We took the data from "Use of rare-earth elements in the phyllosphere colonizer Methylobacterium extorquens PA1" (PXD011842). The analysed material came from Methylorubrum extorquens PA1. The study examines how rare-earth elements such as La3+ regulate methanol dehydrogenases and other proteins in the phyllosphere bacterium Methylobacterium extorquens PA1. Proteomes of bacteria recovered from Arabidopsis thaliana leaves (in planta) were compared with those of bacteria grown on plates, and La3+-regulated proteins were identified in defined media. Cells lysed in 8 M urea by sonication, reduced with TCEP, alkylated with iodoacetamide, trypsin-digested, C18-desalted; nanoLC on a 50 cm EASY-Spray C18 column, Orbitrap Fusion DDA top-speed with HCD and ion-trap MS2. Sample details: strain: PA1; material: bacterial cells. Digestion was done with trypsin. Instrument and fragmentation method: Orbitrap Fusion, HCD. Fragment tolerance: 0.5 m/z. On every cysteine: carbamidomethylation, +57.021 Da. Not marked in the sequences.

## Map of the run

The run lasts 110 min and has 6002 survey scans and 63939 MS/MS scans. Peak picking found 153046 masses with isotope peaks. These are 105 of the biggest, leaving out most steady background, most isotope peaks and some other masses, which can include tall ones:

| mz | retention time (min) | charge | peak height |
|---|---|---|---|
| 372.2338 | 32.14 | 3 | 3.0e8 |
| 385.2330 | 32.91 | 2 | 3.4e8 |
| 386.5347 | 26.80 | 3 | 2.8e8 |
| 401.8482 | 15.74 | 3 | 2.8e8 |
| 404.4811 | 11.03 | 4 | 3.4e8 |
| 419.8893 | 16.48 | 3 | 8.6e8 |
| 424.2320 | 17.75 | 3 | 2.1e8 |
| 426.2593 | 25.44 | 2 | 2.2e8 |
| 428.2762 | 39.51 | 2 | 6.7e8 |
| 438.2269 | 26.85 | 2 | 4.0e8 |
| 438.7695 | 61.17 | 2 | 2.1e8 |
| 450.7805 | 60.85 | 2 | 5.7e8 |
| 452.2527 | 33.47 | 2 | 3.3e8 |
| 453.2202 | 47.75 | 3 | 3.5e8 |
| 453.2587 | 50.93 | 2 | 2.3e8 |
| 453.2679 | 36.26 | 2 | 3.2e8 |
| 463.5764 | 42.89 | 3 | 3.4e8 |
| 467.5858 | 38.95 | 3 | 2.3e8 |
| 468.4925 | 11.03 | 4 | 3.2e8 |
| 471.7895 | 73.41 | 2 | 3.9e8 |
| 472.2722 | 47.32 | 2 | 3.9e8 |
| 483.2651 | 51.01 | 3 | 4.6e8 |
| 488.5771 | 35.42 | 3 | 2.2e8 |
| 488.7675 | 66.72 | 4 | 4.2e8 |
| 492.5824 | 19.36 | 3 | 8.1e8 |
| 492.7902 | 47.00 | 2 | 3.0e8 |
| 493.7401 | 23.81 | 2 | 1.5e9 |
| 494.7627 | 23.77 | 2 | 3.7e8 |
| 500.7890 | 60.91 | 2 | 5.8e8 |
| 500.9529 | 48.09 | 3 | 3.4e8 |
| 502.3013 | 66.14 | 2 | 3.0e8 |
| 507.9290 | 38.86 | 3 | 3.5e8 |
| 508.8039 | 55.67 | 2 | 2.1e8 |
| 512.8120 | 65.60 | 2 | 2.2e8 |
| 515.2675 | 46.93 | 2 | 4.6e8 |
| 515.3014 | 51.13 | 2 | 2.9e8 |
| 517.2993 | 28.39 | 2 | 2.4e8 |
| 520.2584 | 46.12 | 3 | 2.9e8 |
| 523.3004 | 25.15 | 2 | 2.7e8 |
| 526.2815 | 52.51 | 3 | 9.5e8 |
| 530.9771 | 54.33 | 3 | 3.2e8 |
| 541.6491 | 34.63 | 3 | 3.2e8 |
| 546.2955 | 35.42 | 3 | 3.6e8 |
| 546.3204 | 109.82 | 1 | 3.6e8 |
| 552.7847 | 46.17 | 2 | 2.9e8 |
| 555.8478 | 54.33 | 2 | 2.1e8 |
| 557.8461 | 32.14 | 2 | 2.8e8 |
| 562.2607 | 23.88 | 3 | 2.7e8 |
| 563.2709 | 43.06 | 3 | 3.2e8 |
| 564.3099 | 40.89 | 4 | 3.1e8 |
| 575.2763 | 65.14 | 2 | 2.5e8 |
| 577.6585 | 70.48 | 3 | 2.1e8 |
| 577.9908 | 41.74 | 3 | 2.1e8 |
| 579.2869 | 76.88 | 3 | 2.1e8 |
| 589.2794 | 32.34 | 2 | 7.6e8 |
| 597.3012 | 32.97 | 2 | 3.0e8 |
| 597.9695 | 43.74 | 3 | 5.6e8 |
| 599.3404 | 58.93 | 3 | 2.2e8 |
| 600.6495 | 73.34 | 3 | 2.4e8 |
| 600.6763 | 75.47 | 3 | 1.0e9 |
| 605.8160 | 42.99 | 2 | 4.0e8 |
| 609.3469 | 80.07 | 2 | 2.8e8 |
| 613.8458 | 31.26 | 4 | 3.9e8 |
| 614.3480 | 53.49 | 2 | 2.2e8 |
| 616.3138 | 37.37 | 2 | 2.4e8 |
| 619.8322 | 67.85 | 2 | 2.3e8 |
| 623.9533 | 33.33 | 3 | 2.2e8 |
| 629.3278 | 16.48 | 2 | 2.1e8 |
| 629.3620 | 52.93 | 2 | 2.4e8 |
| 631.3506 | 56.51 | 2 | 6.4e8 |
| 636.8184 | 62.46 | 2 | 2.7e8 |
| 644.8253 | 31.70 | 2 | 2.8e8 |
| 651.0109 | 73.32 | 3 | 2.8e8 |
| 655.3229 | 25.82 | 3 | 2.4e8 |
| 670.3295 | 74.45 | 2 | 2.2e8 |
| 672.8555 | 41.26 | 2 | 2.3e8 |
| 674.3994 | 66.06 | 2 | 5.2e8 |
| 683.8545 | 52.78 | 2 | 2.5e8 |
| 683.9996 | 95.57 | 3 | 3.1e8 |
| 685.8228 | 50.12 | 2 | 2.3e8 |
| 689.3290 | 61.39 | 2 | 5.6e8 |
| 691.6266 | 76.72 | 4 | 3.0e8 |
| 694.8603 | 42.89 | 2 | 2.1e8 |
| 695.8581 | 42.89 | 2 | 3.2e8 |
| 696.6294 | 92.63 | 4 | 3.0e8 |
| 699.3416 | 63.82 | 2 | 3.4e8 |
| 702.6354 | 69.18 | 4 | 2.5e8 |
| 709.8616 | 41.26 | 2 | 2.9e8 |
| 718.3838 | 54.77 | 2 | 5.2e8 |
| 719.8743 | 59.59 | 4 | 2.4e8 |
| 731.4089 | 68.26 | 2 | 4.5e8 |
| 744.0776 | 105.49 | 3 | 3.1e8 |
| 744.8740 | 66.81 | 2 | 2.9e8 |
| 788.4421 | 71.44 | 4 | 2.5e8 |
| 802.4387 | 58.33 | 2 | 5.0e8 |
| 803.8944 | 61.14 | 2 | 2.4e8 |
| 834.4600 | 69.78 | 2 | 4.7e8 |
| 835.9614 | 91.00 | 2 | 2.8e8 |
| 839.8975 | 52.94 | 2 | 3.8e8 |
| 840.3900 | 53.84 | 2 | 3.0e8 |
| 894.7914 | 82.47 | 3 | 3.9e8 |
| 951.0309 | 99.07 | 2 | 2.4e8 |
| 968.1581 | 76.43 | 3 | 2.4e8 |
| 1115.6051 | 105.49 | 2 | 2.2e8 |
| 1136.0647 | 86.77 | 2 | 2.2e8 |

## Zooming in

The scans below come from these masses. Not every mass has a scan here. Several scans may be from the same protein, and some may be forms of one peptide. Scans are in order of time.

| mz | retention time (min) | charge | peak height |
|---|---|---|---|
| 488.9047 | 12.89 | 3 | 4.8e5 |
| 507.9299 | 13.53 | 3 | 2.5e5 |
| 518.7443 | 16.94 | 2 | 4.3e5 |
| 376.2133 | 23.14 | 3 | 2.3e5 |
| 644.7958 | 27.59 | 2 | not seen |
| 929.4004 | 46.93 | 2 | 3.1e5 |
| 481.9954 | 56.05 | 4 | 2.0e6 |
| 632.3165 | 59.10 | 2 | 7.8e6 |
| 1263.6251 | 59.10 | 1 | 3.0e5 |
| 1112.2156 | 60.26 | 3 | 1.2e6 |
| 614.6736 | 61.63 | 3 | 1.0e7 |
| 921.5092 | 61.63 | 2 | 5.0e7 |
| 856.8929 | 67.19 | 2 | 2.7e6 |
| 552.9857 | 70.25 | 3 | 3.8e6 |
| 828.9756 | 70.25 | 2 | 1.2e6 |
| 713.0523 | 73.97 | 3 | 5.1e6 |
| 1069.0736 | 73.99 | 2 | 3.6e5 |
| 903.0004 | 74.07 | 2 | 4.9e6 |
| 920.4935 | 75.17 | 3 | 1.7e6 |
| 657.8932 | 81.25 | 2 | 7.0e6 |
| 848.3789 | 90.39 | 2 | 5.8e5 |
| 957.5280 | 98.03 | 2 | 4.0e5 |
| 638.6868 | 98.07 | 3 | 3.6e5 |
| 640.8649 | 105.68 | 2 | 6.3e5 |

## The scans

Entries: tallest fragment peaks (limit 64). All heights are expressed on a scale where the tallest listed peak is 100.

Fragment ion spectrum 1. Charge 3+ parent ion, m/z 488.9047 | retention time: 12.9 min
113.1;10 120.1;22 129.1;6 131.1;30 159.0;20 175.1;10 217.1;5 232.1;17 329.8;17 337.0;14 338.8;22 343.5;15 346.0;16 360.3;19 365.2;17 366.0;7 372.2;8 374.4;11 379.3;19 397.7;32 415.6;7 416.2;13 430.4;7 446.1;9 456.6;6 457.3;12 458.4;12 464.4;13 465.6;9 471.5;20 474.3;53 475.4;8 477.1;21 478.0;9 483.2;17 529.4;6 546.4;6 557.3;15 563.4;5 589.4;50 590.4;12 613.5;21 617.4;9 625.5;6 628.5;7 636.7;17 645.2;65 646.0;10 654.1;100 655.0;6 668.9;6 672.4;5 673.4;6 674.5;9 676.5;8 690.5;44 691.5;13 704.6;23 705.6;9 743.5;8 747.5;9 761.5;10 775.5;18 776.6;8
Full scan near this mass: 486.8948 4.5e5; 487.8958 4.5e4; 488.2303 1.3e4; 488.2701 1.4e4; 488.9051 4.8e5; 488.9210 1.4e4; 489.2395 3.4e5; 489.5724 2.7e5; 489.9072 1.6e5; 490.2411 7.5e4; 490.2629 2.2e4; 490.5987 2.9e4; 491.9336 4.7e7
Putative peptide: GTGGRGAFATDNQGR
Estimated confidence: 0.99
Other possibilities: none close
Protein: Porin family protein (KEC54_16105, A0A1P8QT12, Methylorubrum extorquens)
Annotated peaks: 120.1 (immonium F); 131.1 (a_2); 175.1 (y_1); 232.1 (y_2); 360.3 (y_3); 457.3 (y_4-NH3); 474.3 (y_4); 475.4 (y_4 isotope); 483.2 (p-H2O(3+)); 557.3 (b_7); 589.4 (y_5); 590.4 (y_5 isotope); 617.4 (b_13(2+)); 625.5 (y_12(2+)); 654.1 (y_13(2+)); 672.4 (y_6-H2O); 673.4 (y_6-NH3); 690.5 (y_6); 691.5 (y_6 isotope); 704.6 (y_14(2+) or b_8); 761.5 (y_7); 775.5 (b_9); 776.6 (b_9 isotope)

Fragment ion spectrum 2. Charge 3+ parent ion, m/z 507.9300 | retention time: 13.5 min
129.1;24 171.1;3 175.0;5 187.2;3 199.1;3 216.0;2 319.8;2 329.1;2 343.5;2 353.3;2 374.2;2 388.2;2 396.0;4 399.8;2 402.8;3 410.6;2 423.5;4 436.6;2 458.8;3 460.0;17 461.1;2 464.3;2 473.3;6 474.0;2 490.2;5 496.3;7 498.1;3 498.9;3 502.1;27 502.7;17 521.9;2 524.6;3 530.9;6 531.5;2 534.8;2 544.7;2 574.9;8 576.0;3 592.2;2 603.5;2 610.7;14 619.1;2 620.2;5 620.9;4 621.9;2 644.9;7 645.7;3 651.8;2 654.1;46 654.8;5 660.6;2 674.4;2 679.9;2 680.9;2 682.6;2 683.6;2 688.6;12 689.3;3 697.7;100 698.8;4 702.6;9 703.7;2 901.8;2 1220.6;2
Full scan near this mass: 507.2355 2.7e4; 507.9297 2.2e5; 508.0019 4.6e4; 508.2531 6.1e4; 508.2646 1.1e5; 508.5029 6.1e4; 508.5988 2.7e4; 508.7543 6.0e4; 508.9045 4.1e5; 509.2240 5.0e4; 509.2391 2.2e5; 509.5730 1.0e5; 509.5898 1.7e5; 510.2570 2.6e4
Putative peptide: KSSATEGPSGAAFRR
Estimated confidence: 0.99
Other possibilities: none close
Protein: histidine kinase (KEC54_15900, A0A1P8QT96, Methylorubrum extorquens)
Annotated peaks: 175.0 (y_1); 199.1 (b_2-NH3); 423.5 (b_9(2+)); 460.0 (y_9(2+)); 502.1 (p-H2O(3+)); 524.6 (y_10(2+)); 574.9 (y_11(2+)); 610.7 (y_12(2+)); 620.2 (y_5); 644.9 (y_13-H2O(2+)); 654.1 (y_13(2+)); 674.4 (b_14(2+)); 688.6 (y_14-H2O(2+)); 697.7 (y_14(2+))

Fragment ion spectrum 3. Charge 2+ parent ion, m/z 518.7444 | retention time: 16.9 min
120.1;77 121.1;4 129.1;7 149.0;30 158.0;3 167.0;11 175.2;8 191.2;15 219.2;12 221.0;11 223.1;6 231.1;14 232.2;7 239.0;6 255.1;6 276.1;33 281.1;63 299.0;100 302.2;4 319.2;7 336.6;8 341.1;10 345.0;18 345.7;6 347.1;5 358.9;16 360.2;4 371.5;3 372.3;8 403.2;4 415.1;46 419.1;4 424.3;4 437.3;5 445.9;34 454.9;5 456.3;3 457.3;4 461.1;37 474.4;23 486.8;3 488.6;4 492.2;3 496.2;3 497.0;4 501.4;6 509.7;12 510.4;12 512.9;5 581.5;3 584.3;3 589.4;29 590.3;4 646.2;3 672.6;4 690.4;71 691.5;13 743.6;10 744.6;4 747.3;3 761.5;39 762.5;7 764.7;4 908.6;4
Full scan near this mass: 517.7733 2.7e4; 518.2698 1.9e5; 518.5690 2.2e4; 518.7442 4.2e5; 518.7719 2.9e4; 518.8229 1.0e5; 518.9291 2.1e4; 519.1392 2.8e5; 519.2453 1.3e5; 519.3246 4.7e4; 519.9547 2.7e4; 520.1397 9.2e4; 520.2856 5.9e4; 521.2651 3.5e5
Against scan 1, this peptide measures about 428.22 Da lighter. Recurring here: that scan's y_1, y_2, y_3, y_4, y_5, y_6 and y_7. Moved by the same mass: scan 1's b_7 to 129.1 (b_2 here).
Putative peptide: GAFATDNQGR
Estimated confidence: 0.99
Other possibilities: none close
Protein: Porin family protein (KEC54_16105, A0A1P8QT12, Methylorubrum extorquens)
Annotated peaks: 120.1 (immonium F); 129.1 (b_2); 175.2 (y_1); 232.2 (y_2); 276.1 (b_3); 319.2 (a_4); 360.2 (y_3); 454.9 (y_8(2+)); 456.3 (y_4-H2O); 457.3 (y_4-NH3); 474.4 (y_4); 509.7 (p-H2O(2+)); 589.4 (y_5); 590.3 (y_5 isotope); 690.4 (y_6); 691.5 (y_6 isotope); 761.5 (y_7); 762.5 (y_7 isotope); 908.6 (y_8)

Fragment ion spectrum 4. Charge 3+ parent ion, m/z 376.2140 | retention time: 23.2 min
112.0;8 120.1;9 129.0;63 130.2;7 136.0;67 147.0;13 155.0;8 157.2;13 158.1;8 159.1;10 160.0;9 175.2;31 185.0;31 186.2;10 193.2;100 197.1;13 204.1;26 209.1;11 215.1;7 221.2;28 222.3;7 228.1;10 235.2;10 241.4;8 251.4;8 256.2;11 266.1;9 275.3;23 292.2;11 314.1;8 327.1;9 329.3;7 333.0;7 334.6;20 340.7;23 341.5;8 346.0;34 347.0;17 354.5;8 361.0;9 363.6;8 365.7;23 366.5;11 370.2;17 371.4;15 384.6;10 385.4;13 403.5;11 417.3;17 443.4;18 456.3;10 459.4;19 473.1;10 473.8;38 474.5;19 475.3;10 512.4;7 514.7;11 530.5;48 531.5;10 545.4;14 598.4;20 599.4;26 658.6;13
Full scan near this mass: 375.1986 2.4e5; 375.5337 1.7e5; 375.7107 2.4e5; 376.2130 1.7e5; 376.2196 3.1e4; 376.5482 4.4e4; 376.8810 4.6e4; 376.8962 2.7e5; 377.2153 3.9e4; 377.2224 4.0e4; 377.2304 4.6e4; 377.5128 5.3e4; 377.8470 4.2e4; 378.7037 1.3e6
Putative peptide: unidentified

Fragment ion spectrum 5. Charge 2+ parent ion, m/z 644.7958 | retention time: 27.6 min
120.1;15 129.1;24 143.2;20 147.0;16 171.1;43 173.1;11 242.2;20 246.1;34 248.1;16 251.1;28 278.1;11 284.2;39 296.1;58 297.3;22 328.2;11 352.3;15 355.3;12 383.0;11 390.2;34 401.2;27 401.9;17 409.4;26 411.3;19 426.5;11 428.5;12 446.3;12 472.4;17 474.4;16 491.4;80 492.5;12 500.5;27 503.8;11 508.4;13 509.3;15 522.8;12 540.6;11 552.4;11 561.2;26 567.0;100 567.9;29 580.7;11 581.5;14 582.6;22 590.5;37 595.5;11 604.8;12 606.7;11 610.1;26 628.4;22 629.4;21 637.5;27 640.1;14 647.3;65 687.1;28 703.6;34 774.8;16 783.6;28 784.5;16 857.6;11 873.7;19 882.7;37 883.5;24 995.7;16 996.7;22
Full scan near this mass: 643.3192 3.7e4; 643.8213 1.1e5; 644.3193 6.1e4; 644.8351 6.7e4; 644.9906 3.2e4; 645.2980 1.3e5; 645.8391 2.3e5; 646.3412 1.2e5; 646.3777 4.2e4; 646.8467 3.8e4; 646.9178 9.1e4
Putative peptide: unknown

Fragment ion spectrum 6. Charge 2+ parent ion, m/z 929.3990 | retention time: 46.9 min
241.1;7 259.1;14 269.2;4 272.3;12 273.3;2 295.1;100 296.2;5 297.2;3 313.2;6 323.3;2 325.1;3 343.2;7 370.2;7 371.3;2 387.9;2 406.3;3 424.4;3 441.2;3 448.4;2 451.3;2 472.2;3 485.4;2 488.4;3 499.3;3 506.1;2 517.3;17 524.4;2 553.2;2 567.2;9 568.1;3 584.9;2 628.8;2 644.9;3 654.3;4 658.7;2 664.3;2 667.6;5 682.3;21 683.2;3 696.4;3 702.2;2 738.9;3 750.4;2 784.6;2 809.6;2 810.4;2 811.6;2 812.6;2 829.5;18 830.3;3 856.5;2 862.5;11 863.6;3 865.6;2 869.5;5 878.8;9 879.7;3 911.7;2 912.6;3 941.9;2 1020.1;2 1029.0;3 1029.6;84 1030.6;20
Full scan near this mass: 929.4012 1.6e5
Putative peptide: unknown

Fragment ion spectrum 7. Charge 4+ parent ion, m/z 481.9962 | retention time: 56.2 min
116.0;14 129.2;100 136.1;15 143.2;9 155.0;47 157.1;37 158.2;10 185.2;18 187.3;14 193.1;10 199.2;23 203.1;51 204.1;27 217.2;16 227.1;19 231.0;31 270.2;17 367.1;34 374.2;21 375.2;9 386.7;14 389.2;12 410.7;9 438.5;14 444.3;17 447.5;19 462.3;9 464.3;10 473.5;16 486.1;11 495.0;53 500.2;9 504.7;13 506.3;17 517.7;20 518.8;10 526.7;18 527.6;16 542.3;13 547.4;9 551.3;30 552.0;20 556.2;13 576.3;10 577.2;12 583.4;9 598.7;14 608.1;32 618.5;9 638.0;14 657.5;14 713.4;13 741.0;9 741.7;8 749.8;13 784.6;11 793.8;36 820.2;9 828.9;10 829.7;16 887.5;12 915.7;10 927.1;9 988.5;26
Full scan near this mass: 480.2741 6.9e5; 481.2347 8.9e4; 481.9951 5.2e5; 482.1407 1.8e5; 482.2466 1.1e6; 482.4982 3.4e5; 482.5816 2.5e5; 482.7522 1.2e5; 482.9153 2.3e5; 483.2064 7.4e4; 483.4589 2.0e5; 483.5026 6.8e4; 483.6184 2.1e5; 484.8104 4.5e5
Putative peptide: not identified

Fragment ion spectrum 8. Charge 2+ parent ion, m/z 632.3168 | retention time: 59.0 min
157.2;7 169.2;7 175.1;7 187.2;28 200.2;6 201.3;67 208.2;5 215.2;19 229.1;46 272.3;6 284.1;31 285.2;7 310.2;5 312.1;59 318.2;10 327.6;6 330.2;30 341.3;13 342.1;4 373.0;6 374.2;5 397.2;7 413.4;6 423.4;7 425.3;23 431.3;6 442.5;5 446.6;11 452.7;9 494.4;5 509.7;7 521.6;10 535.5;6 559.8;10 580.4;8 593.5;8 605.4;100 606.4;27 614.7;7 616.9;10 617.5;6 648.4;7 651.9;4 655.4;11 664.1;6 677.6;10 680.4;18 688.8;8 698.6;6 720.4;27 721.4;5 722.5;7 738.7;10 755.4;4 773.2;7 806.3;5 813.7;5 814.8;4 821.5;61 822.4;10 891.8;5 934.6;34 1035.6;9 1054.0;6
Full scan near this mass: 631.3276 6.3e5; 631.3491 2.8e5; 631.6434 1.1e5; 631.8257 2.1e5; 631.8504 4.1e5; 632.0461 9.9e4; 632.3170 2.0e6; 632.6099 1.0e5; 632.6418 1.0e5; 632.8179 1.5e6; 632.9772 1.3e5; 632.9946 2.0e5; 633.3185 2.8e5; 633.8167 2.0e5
Putative peptide: DLTITDPTMTR
Estimated confidence: 0.99
Other possibilities: none close
Protein: UDP-glucose 4-epimerase (capD, A0A2N9ALR5, Methylorubrum extorquens)
Annotated peaks: 157.2 (y_1-H2O); 175.1 (y_1); 201.3 (a_2); 229.1 (b_2); 312.1 (b_3-H2O); 330.2 (b_3); 425.3 (b_4-H2O); 605.4 (y_5); 606.4 (y_5 isotope); 720.4 (y_6); 721.4 (y_6 isotope); 821.5 (y_7); 822.4 (y_7 isotope); 934.6 (y_8); 1035.6 (y_9)

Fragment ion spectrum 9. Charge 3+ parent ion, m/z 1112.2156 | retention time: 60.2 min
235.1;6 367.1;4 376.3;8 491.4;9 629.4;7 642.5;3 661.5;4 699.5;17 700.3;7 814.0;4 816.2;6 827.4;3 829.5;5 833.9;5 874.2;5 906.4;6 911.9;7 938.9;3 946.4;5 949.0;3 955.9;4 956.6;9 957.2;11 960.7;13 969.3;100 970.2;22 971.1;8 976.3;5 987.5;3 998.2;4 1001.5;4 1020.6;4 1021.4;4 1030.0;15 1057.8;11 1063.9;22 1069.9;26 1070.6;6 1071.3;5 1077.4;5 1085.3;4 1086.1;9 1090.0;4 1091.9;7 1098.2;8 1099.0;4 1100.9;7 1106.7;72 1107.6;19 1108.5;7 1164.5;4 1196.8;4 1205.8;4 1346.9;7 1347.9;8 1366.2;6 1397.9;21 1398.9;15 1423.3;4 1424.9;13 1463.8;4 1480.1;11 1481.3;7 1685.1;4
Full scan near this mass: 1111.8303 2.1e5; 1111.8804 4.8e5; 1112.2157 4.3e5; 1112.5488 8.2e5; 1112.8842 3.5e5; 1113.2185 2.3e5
Putative peptide: not identified

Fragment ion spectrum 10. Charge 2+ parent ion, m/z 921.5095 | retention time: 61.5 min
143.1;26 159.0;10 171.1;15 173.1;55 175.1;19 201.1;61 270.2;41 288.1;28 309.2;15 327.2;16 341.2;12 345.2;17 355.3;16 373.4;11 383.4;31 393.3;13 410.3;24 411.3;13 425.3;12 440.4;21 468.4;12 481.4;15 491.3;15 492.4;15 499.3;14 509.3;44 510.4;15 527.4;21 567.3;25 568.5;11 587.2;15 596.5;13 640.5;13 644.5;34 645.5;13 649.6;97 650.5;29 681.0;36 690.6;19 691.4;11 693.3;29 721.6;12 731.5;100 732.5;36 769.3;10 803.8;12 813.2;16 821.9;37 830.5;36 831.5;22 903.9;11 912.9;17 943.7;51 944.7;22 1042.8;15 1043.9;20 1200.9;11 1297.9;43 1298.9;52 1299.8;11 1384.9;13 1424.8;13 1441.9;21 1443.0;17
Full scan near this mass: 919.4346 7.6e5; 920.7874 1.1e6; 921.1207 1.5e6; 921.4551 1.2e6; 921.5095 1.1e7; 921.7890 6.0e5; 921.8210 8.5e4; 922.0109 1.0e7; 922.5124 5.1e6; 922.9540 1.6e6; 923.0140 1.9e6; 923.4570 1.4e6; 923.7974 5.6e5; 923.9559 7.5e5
Putative peptide: TVSIGSPGTVLVSGGQQVR
Estimated confidence: 0.99
Other possibilities: none close
Protein: Porin family protein (KEC54_16105, A0A1P8QT12, Methylorubrum extorquens)
Annotated peaks: 173.1 (a_2); 175.1 (y_1); 201.1 (b_2); 270.2 (b_3-H2O); 288.1 (b_3); 373.4 (a_4); 383.4 (b_4-H2O); 440.4 (b_5-H2O); 527.4 (b_6-H2O); 644.5 (y_6); 645.5 (y_6 isotope); 649.6 (y_13(2+)); 693.3 (y_14(2+)); 721.6 (y_15(2+)); 731.5 (y_7); 732.5 (y_7 isotope); 821.9 (y_17(2+)); 830.5 (y_8); 831.5 (y_8 isotope); 912.9 (p-H2O(2+)); 943.7 (y_9); 944.7 (y_9 isotope); 1042.8 (y_10); 1200.9 (y_12); 1297.9 (y_13); 1384.9 (y_14); 1424.8 (y_15-NH3); 1441.9 (y_15); 1443.0 (y_15 isotope)

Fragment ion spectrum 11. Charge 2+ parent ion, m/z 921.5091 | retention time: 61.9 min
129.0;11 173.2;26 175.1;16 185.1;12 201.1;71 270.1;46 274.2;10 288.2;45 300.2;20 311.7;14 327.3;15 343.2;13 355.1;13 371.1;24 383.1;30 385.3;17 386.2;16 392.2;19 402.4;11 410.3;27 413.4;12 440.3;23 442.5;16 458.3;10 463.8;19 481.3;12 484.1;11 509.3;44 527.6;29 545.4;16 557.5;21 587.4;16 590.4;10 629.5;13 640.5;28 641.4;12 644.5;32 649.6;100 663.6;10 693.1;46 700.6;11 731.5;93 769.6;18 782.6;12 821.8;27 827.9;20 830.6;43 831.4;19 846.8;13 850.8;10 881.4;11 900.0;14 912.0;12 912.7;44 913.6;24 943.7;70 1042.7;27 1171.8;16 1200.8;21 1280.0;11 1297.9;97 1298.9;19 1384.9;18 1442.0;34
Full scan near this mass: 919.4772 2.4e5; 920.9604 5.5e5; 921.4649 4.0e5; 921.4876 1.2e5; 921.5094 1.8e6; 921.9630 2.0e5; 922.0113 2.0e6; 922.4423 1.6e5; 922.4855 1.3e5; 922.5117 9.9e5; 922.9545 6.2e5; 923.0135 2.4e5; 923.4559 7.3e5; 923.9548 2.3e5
Same precursor as scan 10 and at about the same time. The peaks in common include scan 10's y_10, y_12, y_13, y_13(2+), y_14, y_14(2+), y_15 and y_17(2+).
Putative peptide: TVSIGSPGTVLVSGGQQVR
Estimated confidence: 0.99
Other possibilities: none close
Protein: Porin family protein (KEC54_16105, A0A1P8QT12, Methylorubrum extorquens)
Annotated peaks: 173.2 (a_2); 175.1 (y_1); 201.1 (b_2); 270.1 (b_3-H2O); 274.2 (y_2); 288.2 (b_3); 385.3 (y_3-NH3); 402.4 (y_3); 440.3 (b_5-H2O); 458.3 (b_5); 527.6 (b_6-H2O); 545.4 (b_6); 587.4 (y_5); 644.5 (y_6); 649.6 (y_13(2+)); 693.1 (y_14(2+)); 731.5 (y_7); 782.6 (b_9-H2O); 821.8 (y_17(2+)); 830.6 (y_8); 831.4 (y_8 isotope); 912.7 (p-H2O(2+)); 943.7 (y_9); 1042.7 (y_10); 1200.8 (y_12); 1297.9 (y_13); 1298.9 (y_13 isotope); 1384.9 (y_14); 1442.0 (y_15)

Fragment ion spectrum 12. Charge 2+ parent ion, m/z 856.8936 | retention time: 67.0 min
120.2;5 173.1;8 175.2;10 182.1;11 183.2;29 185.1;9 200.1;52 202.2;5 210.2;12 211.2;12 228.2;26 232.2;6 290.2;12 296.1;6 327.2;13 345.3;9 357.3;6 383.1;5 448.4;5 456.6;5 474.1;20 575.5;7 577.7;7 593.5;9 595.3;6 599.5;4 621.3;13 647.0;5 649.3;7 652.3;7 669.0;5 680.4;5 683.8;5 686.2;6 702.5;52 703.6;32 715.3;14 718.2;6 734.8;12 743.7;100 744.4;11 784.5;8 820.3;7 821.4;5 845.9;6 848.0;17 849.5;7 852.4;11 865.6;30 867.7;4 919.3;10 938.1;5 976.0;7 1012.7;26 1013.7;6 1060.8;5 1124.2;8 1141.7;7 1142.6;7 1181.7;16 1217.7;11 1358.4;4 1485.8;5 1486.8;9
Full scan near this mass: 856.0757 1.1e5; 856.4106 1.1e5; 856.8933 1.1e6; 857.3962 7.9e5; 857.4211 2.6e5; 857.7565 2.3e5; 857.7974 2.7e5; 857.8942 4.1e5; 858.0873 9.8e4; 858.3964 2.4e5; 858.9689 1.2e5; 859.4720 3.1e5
Putative peptide: QVPSCEFYPMEAVR
Estimated confidence: 0.99
Other possibilities: none close
Protein: UDP-glucose 4-epimerase (capD, A0A2N9ALR5, Methylorubrum extorquens)
Annotated peaks: 120.2 (immonium F); 175.2 (y_1); 200.1 (a_2); 210.2 (b_2-H2O); 211.2 (b_2-NH3); 228.2 (b_2); 327.2 (y_3-H2O); 345.3 (y_3); 474.1 (y_4); 702.5 (y_6); 743.7 (y_12(2+)); 848.0 (p-H2O(2+)); 865.6 (y_7); 1012.7 (y_8); 1013.7 (y_8 isotope); 1141.7 (y_9); 1485.8 (y_12)

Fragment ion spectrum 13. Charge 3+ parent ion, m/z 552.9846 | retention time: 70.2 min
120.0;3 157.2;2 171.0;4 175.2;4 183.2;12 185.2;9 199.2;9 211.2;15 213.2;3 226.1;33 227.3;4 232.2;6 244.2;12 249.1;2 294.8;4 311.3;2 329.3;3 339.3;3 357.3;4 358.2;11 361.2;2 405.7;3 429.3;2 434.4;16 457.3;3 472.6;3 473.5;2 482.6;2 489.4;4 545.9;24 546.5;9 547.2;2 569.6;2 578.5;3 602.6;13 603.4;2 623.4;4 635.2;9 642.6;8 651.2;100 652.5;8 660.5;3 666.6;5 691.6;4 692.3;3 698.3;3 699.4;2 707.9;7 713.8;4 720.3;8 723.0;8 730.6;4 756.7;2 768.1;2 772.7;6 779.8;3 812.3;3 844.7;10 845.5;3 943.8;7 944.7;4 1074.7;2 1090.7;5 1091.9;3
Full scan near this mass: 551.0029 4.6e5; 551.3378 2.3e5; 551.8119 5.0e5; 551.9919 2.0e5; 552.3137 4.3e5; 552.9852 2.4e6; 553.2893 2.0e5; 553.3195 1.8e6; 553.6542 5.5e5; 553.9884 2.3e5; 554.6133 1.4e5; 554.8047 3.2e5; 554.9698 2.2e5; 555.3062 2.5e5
Putative peptide: GSVIPLFVNQIKEGR
Estimated confidence: 0.99
Other possibilities: none close
Protein: UDP-glucose 4-epimerase (capD, A0A2N9ALR5, Methylorubrum extorquens)
Annotated peaks: 175.2 (y_1); 226.1 (b_3-H2O); 232.2 (y_2); 244.2 (b_3); 339.3 (b_4-H2O); 357.3 (b_4); 358.2 (b_7(2+)); 361.2 (y_3); 434.4 (y_11(3+)); 489.4 (y_4); 545.9 (y_9(2+)); 602.6 (y_5 or y_10(2+)); 651.2 (y_11(2+)); 730.6 (y_6); 844.7 (y_7); 845.5 (y_7 isotope); 943.8 (y_8); 944.7 (y_8 isotope); 1090.7 (y_9); 1091.9 (y_9 isotope)

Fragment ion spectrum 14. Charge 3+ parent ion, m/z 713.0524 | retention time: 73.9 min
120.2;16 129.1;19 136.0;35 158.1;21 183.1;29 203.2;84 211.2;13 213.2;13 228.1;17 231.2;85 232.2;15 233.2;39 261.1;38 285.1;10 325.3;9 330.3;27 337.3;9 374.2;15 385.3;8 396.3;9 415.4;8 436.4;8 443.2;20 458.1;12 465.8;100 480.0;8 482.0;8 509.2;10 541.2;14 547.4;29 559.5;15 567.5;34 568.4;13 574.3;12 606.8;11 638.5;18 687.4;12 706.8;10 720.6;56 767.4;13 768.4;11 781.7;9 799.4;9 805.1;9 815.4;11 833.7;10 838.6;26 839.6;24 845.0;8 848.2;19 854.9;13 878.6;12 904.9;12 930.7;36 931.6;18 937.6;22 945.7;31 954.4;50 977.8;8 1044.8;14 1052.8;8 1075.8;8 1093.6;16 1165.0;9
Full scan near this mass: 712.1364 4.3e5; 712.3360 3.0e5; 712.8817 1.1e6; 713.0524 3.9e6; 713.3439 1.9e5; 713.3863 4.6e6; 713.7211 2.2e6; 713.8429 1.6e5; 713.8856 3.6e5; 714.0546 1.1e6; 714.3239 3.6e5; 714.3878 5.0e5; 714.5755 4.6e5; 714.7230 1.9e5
Putative peptide: MVVLSTDKAVYPINAMGLSK
Estimated confidence: 0.90
Other possibilities: none close
Protein: UDP-glucose 4-epimerase (capD, A0A2N9ALR5, Methylorubrum extorquens)
Annotated peaks: 129.1 (y_1-H2O); 136.0 (immonium Y); 203.2 (a_2); 213.2 (b_2-H2O); 231.2 (b_2); 330.3 (b_3); 415.4 (a_4); 443.2 (b_4); 465.8 (y_9(2+)); 547.4 (y_10(2+)); 720.6 (y_7); 815.4 (y_8-H2O); 833.7 (y_8); 848.2 (y_16(2+)); 904.9 (y_17(2+)); 930.7 (y_9); 931.6 (y_9 isotope); 945.7 (b_9); 954.4 (y_18(2+)); 1044.8 (b_10); 1093.6 (y_10)

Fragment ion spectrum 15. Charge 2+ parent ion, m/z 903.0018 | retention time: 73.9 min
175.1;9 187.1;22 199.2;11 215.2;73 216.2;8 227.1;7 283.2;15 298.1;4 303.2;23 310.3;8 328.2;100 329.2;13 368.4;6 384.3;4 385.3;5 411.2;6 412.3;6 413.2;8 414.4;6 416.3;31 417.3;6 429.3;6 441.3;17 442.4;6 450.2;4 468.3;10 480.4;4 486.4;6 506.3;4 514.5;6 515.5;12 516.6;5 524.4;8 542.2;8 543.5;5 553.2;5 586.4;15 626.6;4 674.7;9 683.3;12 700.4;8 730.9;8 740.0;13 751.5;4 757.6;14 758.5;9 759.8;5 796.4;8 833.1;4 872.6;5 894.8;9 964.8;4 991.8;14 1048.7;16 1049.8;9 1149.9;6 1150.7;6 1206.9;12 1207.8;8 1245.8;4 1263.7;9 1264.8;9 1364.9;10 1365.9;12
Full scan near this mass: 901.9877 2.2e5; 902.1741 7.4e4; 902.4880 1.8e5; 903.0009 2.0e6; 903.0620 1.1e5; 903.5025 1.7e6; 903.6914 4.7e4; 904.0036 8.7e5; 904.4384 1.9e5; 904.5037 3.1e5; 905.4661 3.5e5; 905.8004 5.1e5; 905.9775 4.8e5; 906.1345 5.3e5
Putative peptide: TLLITGGTGSFGNAVIQR
Estimated confidence: 0.99
Other possibilities: none close
Protein: UDP-glucose 4-epimerase (capD, A0A2N9ALR5, Methylorubrum extorquens)
Annotated peaks: 175.1 (y_1); 187.1 (a_2); 215.2 (b_2); 303.2 (y_2); 310.3 (b_3-H2O); 328.2 (b_3); 413.2 (a_4); 416.3 (y_3); 417.3 (y_3 isotope); 441.3 (b_4); 442.4 (b_4 isotope); 514.5 (a_5); 515.5 (y_4); 516.6 (y_4 isotope); 524.4 (b_5-H2O); 542.2 (b_5); 586.4 (y_5); 683.3 (y_14(2+) or y_6-NH3); 700.4 (y_6); 757.6 (y_7 or b_8); 991.8 (y_9); 1048.7 (y_10 or b_11); 1206.9 (y_12); 1207.8 (y_12 isotope); 1245.8 (y_13-H2O); 1263.7 (y_13); 1364.9 (y_14)

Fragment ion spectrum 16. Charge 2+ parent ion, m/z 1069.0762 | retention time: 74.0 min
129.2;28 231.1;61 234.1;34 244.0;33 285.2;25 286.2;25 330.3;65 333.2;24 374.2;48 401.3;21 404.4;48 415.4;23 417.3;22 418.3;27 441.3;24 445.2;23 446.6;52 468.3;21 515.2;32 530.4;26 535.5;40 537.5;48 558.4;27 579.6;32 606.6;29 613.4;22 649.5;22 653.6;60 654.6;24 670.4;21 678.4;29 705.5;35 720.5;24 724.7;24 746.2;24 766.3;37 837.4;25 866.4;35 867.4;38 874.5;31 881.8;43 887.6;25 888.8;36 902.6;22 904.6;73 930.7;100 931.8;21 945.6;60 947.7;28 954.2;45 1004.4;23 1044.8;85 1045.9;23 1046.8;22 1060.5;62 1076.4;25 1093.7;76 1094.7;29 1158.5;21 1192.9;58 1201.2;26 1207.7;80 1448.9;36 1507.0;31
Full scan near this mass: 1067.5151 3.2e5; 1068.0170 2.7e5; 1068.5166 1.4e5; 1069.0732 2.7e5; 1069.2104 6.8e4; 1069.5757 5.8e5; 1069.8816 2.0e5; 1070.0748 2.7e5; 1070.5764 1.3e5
Same neutral mass as scan 14, in a different charge state and at about the same time. Shared peaks include that scan's b_3, b_9, b_10, y_7, y_9, y_10, y_17(2+) and y_18(2+).
Putative peptide: MVVLSTDKAVYPINAMGLSK
Estimated confidence: 0.99
Other possibilities: none close
Protein: UDP-glucose 4-epimerase (capD, A0A2N9ALR5, Methylorubrum extorquens)
Annotated peaks: 129.2 (y_1-H2O); 231.1 (b_2); 234.1 (y_2); 330.3 (b_3); 404.4 (y_4); 415.4 (a_4); 530.4 (b_5); 535.5 (y_5); 606.6 (y_6); 613.4 (b_6-H2O); 720.5 (y_7); 874.5 (b_8); 904.6 (y_17(2+)); 930.7 (y_9); 931.8 (y_9 isotope); 945.6 (b_9); 954.2 (y_18(2+)); 1044.8 (b_10); 1045.9 (b_10 isotope); 1060.5 (p-H2O(2+)); 1093.7 (y_10); 1094.7 (y_10 isotope); 1192.9 (y_11); 1207.7 (b_11); 1507.0 (y_14)

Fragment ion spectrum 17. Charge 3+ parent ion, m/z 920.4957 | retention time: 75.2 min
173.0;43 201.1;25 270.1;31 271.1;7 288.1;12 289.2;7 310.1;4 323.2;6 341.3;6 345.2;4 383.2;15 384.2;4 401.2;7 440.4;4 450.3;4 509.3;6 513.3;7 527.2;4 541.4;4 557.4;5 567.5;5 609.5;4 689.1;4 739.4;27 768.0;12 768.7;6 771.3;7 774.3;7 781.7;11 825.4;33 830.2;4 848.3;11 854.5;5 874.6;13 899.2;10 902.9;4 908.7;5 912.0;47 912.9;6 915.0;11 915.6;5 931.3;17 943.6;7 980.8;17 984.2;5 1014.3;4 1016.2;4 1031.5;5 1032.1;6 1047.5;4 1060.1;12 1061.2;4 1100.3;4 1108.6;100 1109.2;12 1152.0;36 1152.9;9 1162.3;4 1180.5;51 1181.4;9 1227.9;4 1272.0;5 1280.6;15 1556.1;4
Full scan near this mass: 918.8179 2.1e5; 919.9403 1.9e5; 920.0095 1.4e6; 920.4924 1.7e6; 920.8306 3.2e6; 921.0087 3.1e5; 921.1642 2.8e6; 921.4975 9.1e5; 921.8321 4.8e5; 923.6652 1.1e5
Against scan 10, the neutral mass is about 917.46 Da heavier. Shared peaks include scan 10's b_2 and b_3. Shifted by that mass, divided by the ion's charge: that scan's y_13(2+) to 1108.6 (y_21(2+) here), y_14(2+) to 1152.0 (y_22(2+) here), y_15(2+) to 1180.5 (y_23(2+) here), y_17(2+) to 1280.6 (y_25(2+) here).
Putative peptide: TVSIGSPGTVLVSGGQQVRDTEFAVVR
Estimated confidence: 0.90
Other possibilities: none close
Protein: Porin family protein (KEC54_16105, A0A1P8QT12, Methylorubrum extorquens)
Annotated peaks: 173.0 (a_2); 201.1 (b_2); 270.1 (b_3-H2O); 288.1 (b_3); 383.2 (b_4-H2O); 384.2 (b_4-H2O isotope); 401.2 (b_4); 440.4 (b_5-H2O); 527.2 (b_6-H2O); 739.4 (y_21(3+)); 781.7 (y_14(2+)); 825.4 (y_15(2+) or b_18-H2O(2+)); 874.6 (y_16(2+)); 912.0 (b_19(2+)); 931.3 (y_17(2+)); 980.8 (y_18(2+)); 1108.6 (y_21(2+)); 1152.0 (y_22(2+)); 1180.5 (y_23(2+)); 1280.6 (y_25(2+))

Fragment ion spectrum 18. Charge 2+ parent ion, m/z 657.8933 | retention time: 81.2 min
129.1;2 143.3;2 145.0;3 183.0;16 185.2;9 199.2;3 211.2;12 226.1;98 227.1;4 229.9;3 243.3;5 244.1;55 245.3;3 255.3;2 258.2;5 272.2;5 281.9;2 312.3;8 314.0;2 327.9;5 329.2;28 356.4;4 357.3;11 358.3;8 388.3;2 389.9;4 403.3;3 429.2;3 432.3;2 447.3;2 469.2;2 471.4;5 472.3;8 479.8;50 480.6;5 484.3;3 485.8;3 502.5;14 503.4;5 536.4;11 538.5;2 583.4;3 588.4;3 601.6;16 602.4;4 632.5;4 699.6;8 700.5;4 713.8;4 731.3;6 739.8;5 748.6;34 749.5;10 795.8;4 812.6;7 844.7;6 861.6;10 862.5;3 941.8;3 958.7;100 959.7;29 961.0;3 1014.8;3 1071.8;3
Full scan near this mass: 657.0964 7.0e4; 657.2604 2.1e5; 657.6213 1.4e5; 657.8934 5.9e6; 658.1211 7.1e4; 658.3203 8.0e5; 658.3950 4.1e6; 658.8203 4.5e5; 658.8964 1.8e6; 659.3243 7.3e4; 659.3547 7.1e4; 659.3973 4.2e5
Against scan 13, the neutral mass is about 342.16 Da lighter. Shared peaks include scan 13's b_3 and b_4. Shifted by that mass, divided by the ion's charge: scan 13's y_6 to 388.3 (y_3 here), y_7 to 502.5 (y_4 here), y_8 to 601.6 (y_5 here), y_9 to 748.6 (y_6 here), y_11(2+) to 479.8 (y_8(2+) here).
Putative peptide: GSVIPLFVNQIK
Estimated confidence: 0.99
Other possibilities: none close
Protein: UDP-glucose 4-epimerase (capD, A0A2N9ALR5, Methylorubrum extorquens)
Annotated peaks: 129.1 (y_1-H2O); 226.1 (b_3-H2O); 243.3 (y_2-NH3); 244.1 (b_3); 329.2 (a_4); 357.3 (b_4); 388.3 (y_3); 479.8 (y_8(2+)); 484.3 (y_4-H2O); 502.5 (y_4); 503.4 (y_4 isotope); 536.4 (y_9(2+)); 601.6 (y_5); 602.4 (y_5 isotope); 748.6 (y_6); 749.5 (y_6 isotope); 861.6 (y_7); 862.5 (y_7 isotope); 958.7 (y_8); 959.7 (y_8 isotope); 1071.8 (y_9)

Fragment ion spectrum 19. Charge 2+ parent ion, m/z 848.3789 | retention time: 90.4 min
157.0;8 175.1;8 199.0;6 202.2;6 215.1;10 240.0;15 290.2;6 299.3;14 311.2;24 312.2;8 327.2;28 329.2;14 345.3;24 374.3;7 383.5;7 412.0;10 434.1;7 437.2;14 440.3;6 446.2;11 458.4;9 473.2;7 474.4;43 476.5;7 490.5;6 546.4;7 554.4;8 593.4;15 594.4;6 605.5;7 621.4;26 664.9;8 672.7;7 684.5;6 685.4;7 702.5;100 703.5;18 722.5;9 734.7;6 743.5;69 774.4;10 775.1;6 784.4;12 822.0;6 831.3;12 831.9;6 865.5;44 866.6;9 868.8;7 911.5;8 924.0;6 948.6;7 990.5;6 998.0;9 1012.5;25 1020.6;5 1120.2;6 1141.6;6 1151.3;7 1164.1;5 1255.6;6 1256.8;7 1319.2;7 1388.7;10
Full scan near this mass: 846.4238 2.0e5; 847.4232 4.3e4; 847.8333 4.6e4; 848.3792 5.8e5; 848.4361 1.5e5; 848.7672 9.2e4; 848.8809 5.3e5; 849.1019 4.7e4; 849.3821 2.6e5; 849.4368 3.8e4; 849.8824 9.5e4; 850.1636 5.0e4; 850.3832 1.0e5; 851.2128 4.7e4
Relative to scan 12, this peptide measures about 17.03 Da lighter. Shared peaks include scan 12's y_1, y_3, y_4, y_6, y_7, y_8, y_9 and y_12(2+).
Putative peptide: [Gln->pyro-Glu]-QVPSCEFYPMEAVR
Estimated confidence: 0.99
Other possibilities: none close
Protein: UDP-glucose 4-epimerase (capD, A0A2N9ALR5, Methylorubrum extorquens)
Annotated peaks: 175.1 (y_1); 290.2 (b_3-H2O); 327.2 (y_3-H2O); 345.3 (y_3); 474.4 (y_4); 605.5 (y_5); 685.4 (y_6-NH3); 702.5 (y_6); 703.5 (y_6 isotope); 743.5 (y_12(2+)); 831.3 (b_7); 865.5 (y_7); 866.6 (y_7 isotope); 1012.5 (y_8); 1141.6 (y_9); 1388.7 (y_11)

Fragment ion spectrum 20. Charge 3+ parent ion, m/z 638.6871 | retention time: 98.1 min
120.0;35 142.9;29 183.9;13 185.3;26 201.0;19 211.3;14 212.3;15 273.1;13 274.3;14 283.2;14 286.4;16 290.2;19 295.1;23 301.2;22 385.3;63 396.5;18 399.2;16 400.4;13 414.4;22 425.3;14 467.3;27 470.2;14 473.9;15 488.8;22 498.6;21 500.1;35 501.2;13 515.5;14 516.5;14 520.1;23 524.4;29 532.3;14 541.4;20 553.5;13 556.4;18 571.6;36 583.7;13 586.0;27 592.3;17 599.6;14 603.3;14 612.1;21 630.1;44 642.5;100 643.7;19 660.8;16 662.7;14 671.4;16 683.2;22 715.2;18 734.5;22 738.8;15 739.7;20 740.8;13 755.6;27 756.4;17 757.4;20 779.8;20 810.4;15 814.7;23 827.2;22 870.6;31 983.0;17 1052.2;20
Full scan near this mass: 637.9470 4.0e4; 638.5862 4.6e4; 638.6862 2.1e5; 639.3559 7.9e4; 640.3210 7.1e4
Putative peptide: AGTAIAGIAFAGSALAADLPR
Estimated confidence: 0.90
Other possibilities: none close
Protein: Porin family protein (KEC54_16105, A0A1P8QT12, Methylorubrum extorquens)
Annotated peaks: 120.0 (immonium F); 212.3 (b_3-H2O); 283.2 (b_4-H2O); 301.2 (b_4); 385.3 (y_3); 414.4 (b_5); 500.1 (y_4); 501.2 (y_4 isotope); 524.4 (b_7-H2O); 553.5 (y_5-H2O); 571.6 (y_5); 630.1 (y_13(2+)); 642.5 (y_6); 643.7 (y_6 isotope); 755.6 (y_7); 756.4 (y_7 isotope); 870.6 (b_20(2+))

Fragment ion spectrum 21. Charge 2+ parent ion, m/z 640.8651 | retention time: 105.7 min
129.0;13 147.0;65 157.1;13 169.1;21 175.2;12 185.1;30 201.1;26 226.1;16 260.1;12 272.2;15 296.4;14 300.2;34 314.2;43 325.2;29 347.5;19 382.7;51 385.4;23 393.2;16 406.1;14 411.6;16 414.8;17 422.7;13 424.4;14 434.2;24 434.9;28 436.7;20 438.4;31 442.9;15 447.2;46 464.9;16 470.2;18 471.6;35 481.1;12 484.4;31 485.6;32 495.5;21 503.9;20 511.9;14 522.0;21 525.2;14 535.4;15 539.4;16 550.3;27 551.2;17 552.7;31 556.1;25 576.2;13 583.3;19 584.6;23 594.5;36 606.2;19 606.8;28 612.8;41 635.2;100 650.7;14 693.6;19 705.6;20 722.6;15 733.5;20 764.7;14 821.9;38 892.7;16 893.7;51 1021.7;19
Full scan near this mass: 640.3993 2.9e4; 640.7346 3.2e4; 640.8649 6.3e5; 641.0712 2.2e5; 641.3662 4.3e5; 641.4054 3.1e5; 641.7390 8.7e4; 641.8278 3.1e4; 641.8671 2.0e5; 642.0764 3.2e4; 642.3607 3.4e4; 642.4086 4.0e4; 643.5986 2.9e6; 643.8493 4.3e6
Putative peptide: GAPVLNAVVAELAG
Estimated confidence: 0.99
Other possibilities: none close
Protein: Heme chaperone HemW (TK0001_6054, A0A2N9AZ72, Methylorubrum extorquens)
Annotated peaks: 129.0 (b_2); 147.0 (y_2); 226.1 (b_3); 260.1 (y_3); 325.2 (b_4); 438.4 (b_5); 535.4 (b_6-NH3); 552.7 (b_6); 722.6 (b_8); 892.7 (b_10); 1021.7 (b_11)

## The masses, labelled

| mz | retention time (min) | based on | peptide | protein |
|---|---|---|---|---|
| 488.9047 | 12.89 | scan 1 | GTGGRGAFATDNQGR | Porin family protein (A0A1P8QT12) |
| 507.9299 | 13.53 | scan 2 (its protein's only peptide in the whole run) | KSSATEGPSGAAFRR | histidine kinase (A0A1P8QT96) (rests on one peptide) |
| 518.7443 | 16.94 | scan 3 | GAFATDNQGR | Porin family protein (A0A1P8QT12) |
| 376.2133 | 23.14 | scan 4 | unlabelled | - |
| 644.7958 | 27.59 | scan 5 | unlabelled | - |
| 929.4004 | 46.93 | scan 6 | unlabelled | - |
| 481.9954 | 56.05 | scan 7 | unlabelled | - |
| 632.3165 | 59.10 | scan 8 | DLTITDPTMTR | capD |
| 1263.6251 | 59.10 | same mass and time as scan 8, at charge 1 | DLTITDPTMTR | capD |
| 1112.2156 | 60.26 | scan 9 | unlabelled | - |
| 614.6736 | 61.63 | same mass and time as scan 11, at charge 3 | TVSIGSPGTVLVSGGQQVR | Porin family protein (A0A1P8QT12) |
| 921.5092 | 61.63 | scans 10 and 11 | TVSIGSPGTVLVSGGQQVR | Porin family protein (A0A1P8QT12) |
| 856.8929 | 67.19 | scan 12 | QVPSCEFYPMEAVR | capD |
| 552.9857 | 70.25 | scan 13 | GSVIPLFVNQIKEGR | capD |
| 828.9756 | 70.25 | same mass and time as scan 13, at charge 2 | GSVIPLFVNQIKEGR | capD |
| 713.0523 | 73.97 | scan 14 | MVVLSTDKAVYPINAMGLSK | capD |
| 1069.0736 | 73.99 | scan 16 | MVVLSTDKAVYPINAMGLSK | capD |
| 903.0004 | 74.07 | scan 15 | TLLITGGTGSFGNAVIQR | capD |
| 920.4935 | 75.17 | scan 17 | TVSIGSPGTVLVSGGQQVRDTEFAVVR | Porin family protein (A0A1P8QT12) |
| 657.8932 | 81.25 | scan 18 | GSVIPLFVNQIK | capD |
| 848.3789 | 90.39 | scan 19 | [Gln->pyro-Glu]-QVPSCEFYPMEAVR | capD |
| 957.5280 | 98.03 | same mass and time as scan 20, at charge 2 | AGTAIAGIAFAGSALAADLPR | Porin family protein (A0A1P8QT12) |
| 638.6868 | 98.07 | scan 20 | AGTAIAGIAFAGSALAADLPR | Porin family protein (A0A1P8QT12) |
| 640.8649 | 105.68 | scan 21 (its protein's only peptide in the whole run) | GAPVLNAVVAELAG | Heme chaperone HemW (A0A2N9AZ72) (rests on one peptide) |

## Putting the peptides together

- Scans 1, 3, 10, 11, 17 and 20: 5 peptides of Porin family protein (KEC54_16105, A0A1P8QT12, Methylorubrum extorquens). These scans cover residues 7-27 and 239-280 of its 290 residues.
- Scans 8, 12, 13, 14, 15, 16, 18 and 19: 6 peptides of UDP-glucose 4-epimerase (capD, A0A2N9ALR5, Methylorubrum extorquens). These scans cover residues 6-23, 85-98, 119-138 and 172-197 of its 344 residues.